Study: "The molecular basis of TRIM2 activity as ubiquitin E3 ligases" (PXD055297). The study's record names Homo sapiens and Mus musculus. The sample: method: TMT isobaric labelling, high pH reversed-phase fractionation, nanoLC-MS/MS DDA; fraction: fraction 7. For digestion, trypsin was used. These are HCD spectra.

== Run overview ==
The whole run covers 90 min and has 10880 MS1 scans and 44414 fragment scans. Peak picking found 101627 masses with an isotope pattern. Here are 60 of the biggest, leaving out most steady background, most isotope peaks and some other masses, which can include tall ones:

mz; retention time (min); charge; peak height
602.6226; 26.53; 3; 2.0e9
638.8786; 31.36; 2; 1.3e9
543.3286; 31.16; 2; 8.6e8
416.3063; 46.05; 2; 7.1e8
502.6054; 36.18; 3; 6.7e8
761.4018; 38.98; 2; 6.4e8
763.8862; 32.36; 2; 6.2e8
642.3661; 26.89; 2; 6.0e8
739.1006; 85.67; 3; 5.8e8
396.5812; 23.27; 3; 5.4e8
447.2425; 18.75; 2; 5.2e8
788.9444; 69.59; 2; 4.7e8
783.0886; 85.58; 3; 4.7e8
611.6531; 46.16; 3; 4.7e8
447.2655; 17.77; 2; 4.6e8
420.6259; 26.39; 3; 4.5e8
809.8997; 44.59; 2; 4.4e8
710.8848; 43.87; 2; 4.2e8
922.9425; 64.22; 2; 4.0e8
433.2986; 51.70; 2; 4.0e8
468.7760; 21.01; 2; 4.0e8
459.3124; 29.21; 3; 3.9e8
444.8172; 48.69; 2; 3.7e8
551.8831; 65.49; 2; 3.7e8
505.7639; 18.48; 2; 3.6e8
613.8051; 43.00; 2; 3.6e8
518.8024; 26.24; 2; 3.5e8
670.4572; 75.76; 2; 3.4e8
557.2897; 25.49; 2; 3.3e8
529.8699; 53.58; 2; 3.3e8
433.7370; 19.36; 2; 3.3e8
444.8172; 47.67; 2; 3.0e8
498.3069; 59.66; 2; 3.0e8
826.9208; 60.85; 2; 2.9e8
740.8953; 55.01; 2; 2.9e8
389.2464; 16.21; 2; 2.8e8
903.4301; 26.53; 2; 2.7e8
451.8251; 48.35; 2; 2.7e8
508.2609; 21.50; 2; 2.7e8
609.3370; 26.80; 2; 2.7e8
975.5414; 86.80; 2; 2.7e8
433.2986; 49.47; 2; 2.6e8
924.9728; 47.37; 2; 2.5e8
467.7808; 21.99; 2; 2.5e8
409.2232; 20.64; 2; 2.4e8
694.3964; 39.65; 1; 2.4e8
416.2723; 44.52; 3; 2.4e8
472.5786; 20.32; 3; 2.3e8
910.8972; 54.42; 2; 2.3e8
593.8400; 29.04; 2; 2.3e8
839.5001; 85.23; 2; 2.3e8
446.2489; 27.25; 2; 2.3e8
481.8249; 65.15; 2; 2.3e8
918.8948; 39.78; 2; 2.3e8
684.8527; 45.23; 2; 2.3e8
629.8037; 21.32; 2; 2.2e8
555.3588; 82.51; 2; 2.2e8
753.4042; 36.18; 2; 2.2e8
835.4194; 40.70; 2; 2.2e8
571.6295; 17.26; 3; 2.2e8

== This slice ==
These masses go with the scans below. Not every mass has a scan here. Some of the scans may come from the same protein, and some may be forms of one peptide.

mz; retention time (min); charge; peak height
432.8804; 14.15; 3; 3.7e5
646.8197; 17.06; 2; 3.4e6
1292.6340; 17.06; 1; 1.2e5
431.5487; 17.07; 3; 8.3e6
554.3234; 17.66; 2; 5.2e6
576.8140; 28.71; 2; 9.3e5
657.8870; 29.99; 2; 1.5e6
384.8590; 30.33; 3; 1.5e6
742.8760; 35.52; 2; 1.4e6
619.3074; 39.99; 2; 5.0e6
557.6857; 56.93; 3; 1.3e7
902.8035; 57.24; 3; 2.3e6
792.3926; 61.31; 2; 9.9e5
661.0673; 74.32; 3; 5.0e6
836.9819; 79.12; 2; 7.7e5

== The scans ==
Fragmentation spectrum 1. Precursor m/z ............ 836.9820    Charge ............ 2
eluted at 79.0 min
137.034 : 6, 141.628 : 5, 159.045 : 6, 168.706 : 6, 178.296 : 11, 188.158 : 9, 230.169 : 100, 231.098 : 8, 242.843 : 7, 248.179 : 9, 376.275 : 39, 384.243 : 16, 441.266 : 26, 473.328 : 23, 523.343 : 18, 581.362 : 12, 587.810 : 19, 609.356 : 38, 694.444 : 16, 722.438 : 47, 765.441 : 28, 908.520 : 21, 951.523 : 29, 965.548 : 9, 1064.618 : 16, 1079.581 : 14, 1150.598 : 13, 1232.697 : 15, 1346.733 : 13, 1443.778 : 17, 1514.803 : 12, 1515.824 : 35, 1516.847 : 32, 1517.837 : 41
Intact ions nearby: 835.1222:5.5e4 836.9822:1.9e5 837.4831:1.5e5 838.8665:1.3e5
Marked peaks: y1 at 376.275, y2 at 523.343, y5 at 765.441, y6 at 951.523, y9 at 1232.697, y11 at 1346.733, b2 at 384.243, b3 at 441.266, b5 at 609.356, b6 at 722.438, b7 at 908.520, b8 at 965.548, b9 at 1079.581, a5 at 581.362, a6 at 694.444, intact tag at 230.169
Possible peptides:
1. [TMT6plex]-PGGPALWGNAFK[TMT6plex], very strong

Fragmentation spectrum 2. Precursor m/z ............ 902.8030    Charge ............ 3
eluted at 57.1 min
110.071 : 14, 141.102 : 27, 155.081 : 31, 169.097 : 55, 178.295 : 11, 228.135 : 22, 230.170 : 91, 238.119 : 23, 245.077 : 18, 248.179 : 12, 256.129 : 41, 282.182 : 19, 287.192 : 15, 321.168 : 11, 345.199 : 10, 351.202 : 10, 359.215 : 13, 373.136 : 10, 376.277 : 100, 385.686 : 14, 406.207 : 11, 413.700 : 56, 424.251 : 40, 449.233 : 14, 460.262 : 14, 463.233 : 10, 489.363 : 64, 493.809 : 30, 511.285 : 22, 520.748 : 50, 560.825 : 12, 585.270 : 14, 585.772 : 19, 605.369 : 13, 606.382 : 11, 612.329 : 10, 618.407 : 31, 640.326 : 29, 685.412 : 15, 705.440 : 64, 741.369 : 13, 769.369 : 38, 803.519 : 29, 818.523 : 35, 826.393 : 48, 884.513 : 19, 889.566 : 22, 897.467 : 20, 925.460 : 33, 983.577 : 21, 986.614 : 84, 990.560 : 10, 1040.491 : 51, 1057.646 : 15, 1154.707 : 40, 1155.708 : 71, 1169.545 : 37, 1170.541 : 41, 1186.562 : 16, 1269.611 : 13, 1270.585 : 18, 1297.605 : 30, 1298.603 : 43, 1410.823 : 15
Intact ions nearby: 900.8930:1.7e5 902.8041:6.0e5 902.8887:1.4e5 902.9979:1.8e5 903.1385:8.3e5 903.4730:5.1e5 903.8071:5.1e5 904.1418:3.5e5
Marked peaks: y1 at 376.277, y2 at 489.363, y3 at 618.407, y4 at 705.440, y5 at 818.523, y6 at 889.566, y7 at 986.614, y7^2 at 493.809, y8 at 1057.646, y9 at 1154.707, b1 at 287.192, b2 at 424.251, b3 at 511.285, b4 at 640.326, b5 at 769.369, b6 at 826.393, b6^2 at 413.700, b7 at 925.460, b7^2 at 463.233, b8 at 1040.491, b8^2 at 520.748, b9 at 1169.545, b9^2 at 585.270, b10 at 1297.605, a4 at 612.329, a7 at 897.467, int. PA-CO at 141.102, int. PG at 155.081, int. PA at 169.097, int. PGT-H2O at 238.119, int. DE at 245.077, int. PGT at 256.129, int. PAL at 282.182, int. DEQ at 373.136, Imm-H at 110.071, intact tag at 230.170, b9^2 isotope at 585.772, b9 isotope at 1170.541, b10 isotope at 1298.603
Possible peptides:
1. [TMT6plex]-GHSEEGVDEQPGTPAPALSELK[TMT6plex], very strong

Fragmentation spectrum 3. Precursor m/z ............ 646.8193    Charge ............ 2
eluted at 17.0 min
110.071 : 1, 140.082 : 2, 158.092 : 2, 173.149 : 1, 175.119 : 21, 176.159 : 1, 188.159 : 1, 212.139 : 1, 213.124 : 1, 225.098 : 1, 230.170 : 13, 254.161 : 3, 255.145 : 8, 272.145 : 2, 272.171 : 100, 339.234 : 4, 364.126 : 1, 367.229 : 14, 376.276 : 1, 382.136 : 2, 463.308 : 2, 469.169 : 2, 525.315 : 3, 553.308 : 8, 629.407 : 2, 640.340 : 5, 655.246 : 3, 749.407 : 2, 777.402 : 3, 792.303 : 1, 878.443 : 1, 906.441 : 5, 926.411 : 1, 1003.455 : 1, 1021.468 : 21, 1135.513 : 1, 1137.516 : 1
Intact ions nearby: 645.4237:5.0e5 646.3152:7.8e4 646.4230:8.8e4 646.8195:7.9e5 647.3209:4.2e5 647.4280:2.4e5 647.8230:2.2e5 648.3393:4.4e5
Marked peaks: y1 at 175.119, y2 at 272.171, y7 at 926.411, b1 at 367.229, b2 at 553.308, b3 at 640.340, b4 at 777.402, b5 at 906.441, b6 at 1021.468, y1-NH3 at 158.092, y2-H2O at 254.161, y2-NH3 at 255.145, b6-H2O at 1003.455, a1 at 339.234, a2 at 525.315, a4 at 749.407, a5 at 878.443, int. SH at 225.098, int. HED-H2O at 364.126, int. HED at 382.136, int. SHED at 469.169, Imm-H at 110.071, intact tag at 230.170
Possible peptides:
1. [TMT6plex]-HWSHEDPR, very strong

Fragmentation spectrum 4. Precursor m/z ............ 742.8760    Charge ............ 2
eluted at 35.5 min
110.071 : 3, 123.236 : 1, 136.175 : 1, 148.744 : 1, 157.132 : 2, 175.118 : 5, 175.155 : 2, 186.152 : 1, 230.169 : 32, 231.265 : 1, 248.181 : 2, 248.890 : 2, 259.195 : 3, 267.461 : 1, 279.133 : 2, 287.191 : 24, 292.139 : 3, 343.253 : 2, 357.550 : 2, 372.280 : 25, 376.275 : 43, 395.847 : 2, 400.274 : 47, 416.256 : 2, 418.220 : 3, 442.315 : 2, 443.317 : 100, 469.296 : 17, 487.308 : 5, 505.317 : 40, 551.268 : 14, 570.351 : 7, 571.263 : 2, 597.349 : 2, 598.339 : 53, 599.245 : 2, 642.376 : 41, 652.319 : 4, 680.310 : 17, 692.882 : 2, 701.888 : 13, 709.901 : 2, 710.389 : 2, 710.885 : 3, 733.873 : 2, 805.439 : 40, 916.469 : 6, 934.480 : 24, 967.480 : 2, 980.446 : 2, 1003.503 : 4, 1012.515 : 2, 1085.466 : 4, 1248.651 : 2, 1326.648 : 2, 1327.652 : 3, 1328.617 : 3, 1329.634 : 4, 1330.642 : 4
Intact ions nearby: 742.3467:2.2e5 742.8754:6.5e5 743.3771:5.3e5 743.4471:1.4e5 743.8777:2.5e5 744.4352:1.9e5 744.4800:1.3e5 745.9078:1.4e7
Marked peaks: y1 at 376.275, y2 at 505.317, y3 at 642.376, y4 at 805.439, y5 at 934.480, y6 at 1085.466, b1 at 287.191, b2 at 400.274, b3 at 551.268, b4 at 680.310, y2-H2O at 487.308, y5-H2O at 916.469, a1 at 259.195, a2 at 372.280, a4 at 652.319, precursor-H2O^2 at 733.873, Imm-H at 110.071, intact tag at 230.169
Possible peptides:
1. [TMT6plex]-GIC[Trioxidation]EYHEK[TMT6plex], strong

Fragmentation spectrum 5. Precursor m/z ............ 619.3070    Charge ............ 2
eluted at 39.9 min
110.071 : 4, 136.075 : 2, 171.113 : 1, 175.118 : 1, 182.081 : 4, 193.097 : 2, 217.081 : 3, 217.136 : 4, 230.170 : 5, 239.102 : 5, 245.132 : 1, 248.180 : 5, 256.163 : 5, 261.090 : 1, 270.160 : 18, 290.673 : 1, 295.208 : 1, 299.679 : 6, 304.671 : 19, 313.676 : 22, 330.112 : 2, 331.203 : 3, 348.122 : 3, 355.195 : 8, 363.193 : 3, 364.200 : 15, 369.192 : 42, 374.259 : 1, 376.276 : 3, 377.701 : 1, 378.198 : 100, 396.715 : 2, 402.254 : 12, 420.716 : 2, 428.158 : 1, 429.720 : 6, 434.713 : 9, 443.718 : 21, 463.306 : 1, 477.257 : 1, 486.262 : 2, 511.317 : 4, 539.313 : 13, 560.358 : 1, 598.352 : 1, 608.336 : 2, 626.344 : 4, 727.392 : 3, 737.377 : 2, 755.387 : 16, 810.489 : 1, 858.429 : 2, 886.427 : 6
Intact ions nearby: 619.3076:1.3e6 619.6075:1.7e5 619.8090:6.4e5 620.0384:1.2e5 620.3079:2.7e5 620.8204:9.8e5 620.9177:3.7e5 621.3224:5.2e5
Marked peaks: y1 at 182.081, y2 at 239.102, b2 at 402.254, b3 at 539.313, b4 at 626.344, b4^2 at 313.676, b5 at 755.387, b5^2 at 378.198, b6 at 886.427, b6^2 at 443.718, b4-H2O at 608.336, b4-H2O^2 at 304.671, b5-H2O at 737.377, b5-H2O^2 at 369.192, b6-H2O^2 at 434.713, a2 at 374.259, a3 at 511.317, a4 at 598.352, a5 at 727.392, a6 at 858.429, int. IG at 171.113, int. SE at 217.081, int. MI-CO at 217.136, int. MI at 245.132, int. EM at 261.090, int. SEM-H2O at 330.112, int. SEM at 348.122, Imm-H at 110.071, Imm-Y at 136.075, intact tag at 230.170
Possible peptides:
1. [TMT6plex]-TAHSEMIGY, very strong

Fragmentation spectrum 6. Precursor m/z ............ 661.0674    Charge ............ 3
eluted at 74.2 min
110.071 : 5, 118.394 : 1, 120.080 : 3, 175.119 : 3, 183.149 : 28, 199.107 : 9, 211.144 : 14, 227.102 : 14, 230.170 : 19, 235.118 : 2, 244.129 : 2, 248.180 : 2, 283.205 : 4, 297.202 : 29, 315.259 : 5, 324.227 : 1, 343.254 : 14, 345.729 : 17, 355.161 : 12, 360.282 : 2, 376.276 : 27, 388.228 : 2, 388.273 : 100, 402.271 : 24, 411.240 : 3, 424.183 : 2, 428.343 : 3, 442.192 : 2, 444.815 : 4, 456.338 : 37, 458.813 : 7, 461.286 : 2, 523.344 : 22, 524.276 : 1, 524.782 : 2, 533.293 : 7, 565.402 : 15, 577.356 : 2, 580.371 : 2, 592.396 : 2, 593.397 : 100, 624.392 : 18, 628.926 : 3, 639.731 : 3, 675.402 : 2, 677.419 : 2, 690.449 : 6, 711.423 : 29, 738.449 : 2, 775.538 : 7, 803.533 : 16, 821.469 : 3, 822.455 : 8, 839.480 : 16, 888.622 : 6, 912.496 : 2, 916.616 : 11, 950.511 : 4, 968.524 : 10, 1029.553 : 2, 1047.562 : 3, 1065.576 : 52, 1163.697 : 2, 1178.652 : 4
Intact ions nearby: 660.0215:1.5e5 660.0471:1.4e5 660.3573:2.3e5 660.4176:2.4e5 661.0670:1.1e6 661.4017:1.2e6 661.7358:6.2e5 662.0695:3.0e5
Marked peaks: y1 at 376.276, y2 at 523.344, y3 at 624.392, y4 at 711.423, y5 at 839.480, y6 at 968.524, y7 at 1065.576, y7^2 at 533.293, y8 at 1178.652, b1 at 343.254, b2 at 456.338, b3 at 593.397, b3^2 at 297.202, b4 at 690.449, b4^2 at 345.729, b5 at 803.533, b5^2 at 402.271, b6 at 916.616, b6^2 at 458.813, y5-H2O at 821.469, y5-NH3 at 822.455, y5-H2O^2 at 411.240, y6-H2O at 950.511, y7-H2O at 1047.562, y7-NH3^2 at 524.782, a1 at 315.259, a2 at 428.343, a3 at 565.402, a5 at 775.538, a6 at 888.622, int. PI-CO at 183.149, int. PE-CO at 199.107, int. PI at 211.144, int. PE at 227.102, int. HP at 235.118, int. PII at 324.227, int. PEQ at 355.161, int. PEQS at 442.192, int. LHPI at 461.286, Imm-H at 110.071, Imm-F at 120.080, intact tag at 230.170
Possible peptides:
1. [TMT6plex]-LLHPIIPEQSTFK[TMT6plex], very strong

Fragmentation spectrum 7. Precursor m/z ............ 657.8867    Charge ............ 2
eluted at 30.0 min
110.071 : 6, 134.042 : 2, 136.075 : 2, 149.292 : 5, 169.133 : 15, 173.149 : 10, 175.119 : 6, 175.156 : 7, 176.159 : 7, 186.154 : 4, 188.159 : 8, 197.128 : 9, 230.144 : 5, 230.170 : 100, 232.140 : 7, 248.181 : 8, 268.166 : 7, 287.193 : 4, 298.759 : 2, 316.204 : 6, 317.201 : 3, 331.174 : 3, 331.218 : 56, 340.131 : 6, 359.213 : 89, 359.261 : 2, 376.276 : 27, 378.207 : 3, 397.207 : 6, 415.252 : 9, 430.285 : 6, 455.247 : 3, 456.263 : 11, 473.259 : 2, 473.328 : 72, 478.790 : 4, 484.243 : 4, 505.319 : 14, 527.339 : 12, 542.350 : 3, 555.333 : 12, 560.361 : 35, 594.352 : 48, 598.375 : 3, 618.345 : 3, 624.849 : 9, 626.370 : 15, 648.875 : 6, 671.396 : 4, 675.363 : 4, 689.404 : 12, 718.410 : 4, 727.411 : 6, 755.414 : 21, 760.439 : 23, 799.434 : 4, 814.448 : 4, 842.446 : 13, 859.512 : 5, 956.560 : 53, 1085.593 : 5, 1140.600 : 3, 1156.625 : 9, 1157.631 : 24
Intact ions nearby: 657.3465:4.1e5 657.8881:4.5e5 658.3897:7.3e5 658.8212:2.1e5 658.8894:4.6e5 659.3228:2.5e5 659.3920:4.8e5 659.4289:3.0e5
Marked peaks: y1 at 376.276, y2 at 473.328, y3 at 560.361, y4 at 689.404, y5 at 760.439, y6 at 859.512, y7 at 956.560, y7^2 at 478.790, b1 at 359.213, b2 at 456.263, b3 at 555.333, b4 at 626.370, b5 at 755.414, b6 at 842.446, y3-H2O at 542.350, y4-H2O at 671.396, a1 at 331.218, a3 at 527.339, a4 at 598.375, a6 at 814.448, int. PV-CO at 169.133, int. PV at 197.128, int. PVA at 268.166, int. PVAE at 397.207, int. PVAES at 484.243, intact tag at 230.170
Possible peptides:
1. [TMT6plex]-EPVAESPK[TMT6plex], very strong

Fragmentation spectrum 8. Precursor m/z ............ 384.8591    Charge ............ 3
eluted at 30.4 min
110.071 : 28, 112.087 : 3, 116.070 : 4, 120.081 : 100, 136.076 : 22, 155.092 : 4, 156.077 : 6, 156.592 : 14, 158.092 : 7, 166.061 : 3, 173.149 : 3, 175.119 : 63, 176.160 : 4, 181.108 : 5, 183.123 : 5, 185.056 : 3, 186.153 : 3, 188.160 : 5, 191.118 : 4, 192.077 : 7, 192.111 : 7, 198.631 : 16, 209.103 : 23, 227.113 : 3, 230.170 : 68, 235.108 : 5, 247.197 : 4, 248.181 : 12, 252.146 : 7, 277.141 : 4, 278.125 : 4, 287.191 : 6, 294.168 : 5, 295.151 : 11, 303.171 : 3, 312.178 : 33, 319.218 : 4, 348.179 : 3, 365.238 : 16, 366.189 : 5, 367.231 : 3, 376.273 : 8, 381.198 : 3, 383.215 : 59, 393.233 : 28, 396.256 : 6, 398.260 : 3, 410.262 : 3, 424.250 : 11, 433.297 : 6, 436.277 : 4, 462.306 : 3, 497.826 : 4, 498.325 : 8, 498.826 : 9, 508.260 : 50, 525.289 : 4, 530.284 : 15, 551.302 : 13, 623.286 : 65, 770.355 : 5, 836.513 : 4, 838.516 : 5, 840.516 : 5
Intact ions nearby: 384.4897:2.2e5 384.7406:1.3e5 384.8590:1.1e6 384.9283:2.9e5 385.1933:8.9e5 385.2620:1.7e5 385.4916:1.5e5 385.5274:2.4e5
Marked peaks: y1 at 175.119, y2 at 312.178, y2^2 at 156.592, y3 at 383.215, y3^2 at 192.111, y4 at 530.284, b1 at 393.233, b2 at 508.260, b3 at 623.286, b4 at 770.355, y1-NH3 at 158.092, y2-H2O at 294.168, y2-NH3 at 295.151, y3-NH3 at 366.189, a1 at 365.238, int. AH-CO at 181.108, int. AH at 209.103, Imm-H at 110.071, Imm-R-NH3 at 112.087, Imm-F at 120.081, Imm-Y at 136.076, intact tag at 230.170
Possible peptides:
1. [TMT6plex]-YDN[Deamidated]FAHR, very strong

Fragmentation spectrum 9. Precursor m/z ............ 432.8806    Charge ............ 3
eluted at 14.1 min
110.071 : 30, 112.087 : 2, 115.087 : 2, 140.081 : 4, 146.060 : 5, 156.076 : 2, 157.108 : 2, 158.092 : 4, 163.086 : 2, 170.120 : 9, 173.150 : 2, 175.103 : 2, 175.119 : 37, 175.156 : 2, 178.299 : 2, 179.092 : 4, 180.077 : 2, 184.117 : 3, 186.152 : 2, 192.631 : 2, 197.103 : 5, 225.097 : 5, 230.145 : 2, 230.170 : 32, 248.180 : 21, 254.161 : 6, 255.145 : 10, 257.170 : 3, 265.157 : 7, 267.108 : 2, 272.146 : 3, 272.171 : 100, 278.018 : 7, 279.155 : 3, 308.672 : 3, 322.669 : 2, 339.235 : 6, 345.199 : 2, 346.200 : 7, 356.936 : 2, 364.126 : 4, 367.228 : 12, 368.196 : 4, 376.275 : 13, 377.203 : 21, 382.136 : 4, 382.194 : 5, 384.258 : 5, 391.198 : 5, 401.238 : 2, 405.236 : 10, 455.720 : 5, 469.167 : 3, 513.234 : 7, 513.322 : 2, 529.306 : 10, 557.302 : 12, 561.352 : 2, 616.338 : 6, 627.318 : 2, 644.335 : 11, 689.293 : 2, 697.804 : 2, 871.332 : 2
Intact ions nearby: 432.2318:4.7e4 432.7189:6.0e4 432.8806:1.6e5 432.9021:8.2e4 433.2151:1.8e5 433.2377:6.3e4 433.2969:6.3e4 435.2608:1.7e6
Relative to scan 3, this peptide measures about 4.00 Da heavier. Shared peaks include scan 3's b1, y1 and y2. Shifted by that mass: scan 3's b2 to 557.302, b3 to 644.335.
Marked peaks: y1 at 175.119, y2 at 272.171, b1 at 367.228, b1^2 at 184.117, b2 at 557.302, b2^2 at 279.155, b3 at 644.335, b3^2 at 322.669, b4^2 at 391.198, b5^2 at 455.720, b6^2 at 513.234, y1-H2O at 157.108, y1-NH3 at 158.092, y2-H2O at 254.161, y2-NH3 at 255.145, b4-H2O^2 at 382.194, a1 at 339.235, a2 at 529.306, a3 at 616.338, int. SH-CO at 197.103, int. SH at 225.097, int. HE at 267.108, int. HED-H2O at 364.126, int. HED at 382.136, int. SHED at 469.167, Imm-H at 110.071, Imm-R-NH3 at 112.087, intact tag at 230.170
Possible peptides:
1. [TMT6plex]-HW[Trp->Kynurenin]SHEDPR, strong

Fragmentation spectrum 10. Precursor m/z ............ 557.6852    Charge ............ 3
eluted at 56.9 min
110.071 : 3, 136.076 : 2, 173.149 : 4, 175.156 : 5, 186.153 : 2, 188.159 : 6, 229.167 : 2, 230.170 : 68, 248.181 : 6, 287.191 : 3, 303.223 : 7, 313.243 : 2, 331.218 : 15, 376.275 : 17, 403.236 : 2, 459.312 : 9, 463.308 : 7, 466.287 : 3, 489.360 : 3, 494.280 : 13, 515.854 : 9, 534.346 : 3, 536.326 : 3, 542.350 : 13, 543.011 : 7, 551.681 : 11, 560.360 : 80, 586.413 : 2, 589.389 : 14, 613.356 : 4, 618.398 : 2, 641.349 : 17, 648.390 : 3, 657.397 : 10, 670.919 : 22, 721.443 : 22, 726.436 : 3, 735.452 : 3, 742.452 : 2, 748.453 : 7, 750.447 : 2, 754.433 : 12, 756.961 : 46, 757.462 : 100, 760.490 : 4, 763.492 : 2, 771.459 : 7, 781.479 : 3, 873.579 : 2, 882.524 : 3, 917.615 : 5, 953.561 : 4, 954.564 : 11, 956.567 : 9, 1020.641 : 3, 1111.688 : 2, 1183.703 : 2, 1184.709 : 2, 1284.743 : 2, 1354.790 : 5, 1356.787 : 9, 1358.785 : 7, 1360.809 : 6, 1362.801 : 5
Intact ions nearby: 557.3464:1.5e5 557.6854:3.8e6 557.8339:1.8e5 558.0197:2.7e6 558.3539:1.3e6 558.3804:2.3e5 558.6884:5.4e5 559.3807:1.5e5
Marked peaks: y1 at 376.275, y2 at 463.308, y3 at 560.360, y4 at 917.615, y4^2 at 459.312, y5^2 at 515.854, y6^2 at 589.389, y7^2 at 670.919, b1 at 331.218, b2 at 494.280, b3 at 641.349, b4 at 754.433, b5 at 1111.688, b7^2 at 648.390, y3-H2O at 542.350, a1 at 303.223, a2 at 466.287, a3 at 613.356, a4 at 726.436, precursor-H2O^3 at 551.681, int. YFLK[TMT6plex] at 781.479, Imm-Y at 136.076, intact tag at 230.170
Possible peptides:
1. [TMT6plex]-TYFLK[TMT6plex]PSK[TMT6plex], very strong

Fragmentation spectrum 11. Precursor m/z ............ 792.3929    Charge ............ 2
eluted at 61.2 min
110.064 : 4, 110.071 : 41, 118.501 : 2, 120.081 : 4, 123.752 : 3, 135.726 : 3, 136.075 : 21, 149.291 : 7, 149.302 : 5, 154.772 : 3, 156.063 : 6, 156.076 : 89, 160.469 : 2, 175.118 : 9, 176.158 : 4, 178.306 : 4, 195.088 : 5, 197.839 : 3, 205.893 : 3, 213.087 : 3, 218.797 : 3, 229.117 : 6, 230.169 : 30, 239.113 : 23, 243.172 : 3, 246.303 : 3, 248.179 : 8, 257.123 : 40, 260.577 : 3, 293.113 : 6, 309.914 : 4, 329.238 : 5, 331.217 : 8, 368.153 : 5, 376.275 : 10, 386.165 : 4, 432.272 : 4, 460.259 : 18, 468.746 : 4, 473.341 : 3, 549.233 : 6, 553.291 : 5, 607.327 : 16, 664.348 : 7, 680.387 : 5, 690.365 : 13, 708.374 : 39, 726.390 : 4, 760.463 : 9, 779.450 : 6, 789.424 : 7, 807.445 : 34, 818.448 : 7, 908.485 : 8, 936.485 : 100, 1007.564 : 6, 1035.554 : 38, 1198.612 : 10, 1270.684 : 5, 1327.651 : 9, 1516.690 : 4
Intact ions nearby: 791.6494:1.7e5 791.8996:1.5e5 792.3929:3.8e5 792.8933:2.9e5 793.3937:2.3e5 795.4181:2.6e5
Marked peaks: y1 at 156.076, y2 at 257.123, y3 at 386.165, y4 at 549.233, b1 at 331.217, b2 at 460.259, b3 at 607.327, b4 at 708.374, b5 at 807.445, b6 at 936.485, b7 at 1035.554, b8 at 1198.612, b9 at 1327.651, y2-H2O at 239.113, y3-H2O at 368.153, b4-H2O at 690.365, b5-H2O at 789.424, a5 at 779.450, a6 at 908.485, a7 at 1007.564, int. VE at 229.117, int. YE at 293.113, Imm-H at 110.071, Imm-F at 120.081, Imm-Y at 136.075, intact tag at 230.169
Possible peptides:
1. [TMT6plex]-TEFTVEVYETH, very strong

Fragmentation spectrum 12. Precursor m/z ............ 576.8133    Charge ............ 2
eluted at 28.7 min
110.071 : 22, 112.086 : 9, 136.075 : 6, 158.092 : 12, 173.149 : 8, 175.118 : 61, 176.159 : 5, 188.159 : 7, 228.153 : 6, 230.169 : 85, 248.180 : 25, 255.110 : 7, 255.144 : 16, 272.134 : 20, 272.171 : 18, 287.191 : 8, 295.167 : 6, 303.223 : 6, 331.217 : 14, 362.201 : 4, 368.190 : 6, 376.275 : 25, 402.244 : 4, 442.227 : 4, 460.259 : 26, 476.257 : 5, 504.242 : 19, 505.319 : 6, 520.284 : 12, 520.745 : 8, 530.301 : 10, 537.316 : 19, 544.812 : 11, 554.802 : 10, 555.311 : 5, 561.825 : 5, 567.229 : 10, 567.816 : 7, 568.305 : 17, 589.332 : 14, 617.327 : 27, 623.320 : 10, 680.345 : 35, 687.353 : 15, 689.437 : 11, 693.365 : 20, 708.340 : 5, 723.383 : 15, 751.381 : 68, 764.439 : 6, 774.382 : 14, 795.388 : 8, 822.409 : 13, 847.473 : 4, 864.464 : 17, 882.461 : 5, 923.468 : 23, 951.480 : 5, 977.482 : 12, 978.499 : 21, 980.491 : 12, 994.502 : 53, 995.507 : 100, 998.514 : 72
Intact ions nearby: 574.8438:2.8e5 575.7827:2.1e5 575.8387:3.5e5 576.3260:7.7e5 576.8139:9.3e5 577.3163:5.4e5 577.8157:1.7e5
Marked peaks: y1 at 175.118, y3 at 402.244, y5 at 530.301, y6 at 693.365, y7 at 822.409, b1 at 331.217, b2 at 460.259, b3 at 623.320, b4 at 680.345, b5 at 751.381, b6 at 864.464, b7 at 978.499, y1-NH3 at 158.092, y2-NH3 at 272.134, a1 at 303.223, a5 at 723.383, precursor-NH3^2 at 568.305, Imm-R-NH3 at 112.086, Imm-Y at 136.075, intact tag at 230.169
Possible peptides:
1. [TMT6plex]-TEYGALNR, very strong

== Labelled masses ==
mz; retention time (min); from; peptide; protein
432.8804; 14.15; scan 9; [TMT6plex]-HW[Trp->Kynurenin]SHEDPR; Nipsnap3b
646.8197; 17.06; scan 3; [TMT6plex]-HWSHEDPR; Nipsnap3b
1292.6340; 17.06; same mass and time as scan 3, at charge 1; [TMT6plex]-HWSHEDPR; Nipsnap3b
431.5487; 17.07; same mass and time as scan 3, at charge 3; [TMT6plex]-HWSHEDPR; Nipsnap3b
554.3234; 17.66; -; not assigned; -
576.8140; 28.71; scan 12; [TMT6plex]-TEYGALNR; Nipsnap3b (or a close relative)
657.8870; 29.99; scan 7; [TMT6plex]-EPVAESPK[TMT6plex]; Leng8
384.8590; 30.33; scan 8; [TMT6plex]-YDN[Deamidated]FAHR; Nipsnap3b (or a close relative)
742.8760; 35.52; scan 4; [TMT6plex]-GIC[Trioxidation]EYHEK[TMT6plex]; Sugt1
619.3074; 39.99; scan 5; [TMT6plex]-TAHSEMIGY; Nipsnap3b
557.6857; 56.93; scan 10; [TMT6plex]-TYFLK[TMT6plex]PSK[TMT6plex]; Nipsnap3b
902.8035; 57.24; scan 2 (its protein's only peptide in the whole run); [TMT6plex]-GHSEEGVDEQPGTPAPALSELK[TMT6plex]; Rnft2 (rests on one peptide)
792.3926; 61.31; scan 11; [TMT6plex]-TEFTVEVYETH; Leng8
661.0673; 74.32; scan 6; [TMT6plex]-LLHPIIPEQSTFK[TMT6plex]; Sugt1
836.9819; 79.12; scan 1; [TMT6plex]-PGGPALWGNAFK[TMT6plex]; Nipsnap3b

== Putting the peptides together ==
- Scans 1, 3, 5, 8, 9, 10 and 12: 6 peptides of Protein NipSnap homolog 3B (Nipsnap3b, Q9CQE1). These scans cover residues 41-48, 64-72, 90-96, 155-166, 186-193 and 211-218 of its 247 residues. 2 of the peptides could also come from a close relative.
- Scans 4 and 6: 2 peptides of Protein SGT1 homolog (Sugt1, Q9CX34). These scans cover residues 86-93 and 195-207 of its 336 residues.
- Scans 7 and 11: 2 peptides of Leukocyte receptor cluster member 8 homolog (Leng8, Q8CBY3). These scans cover residues 347-354 and 618-628 of its 785 residues.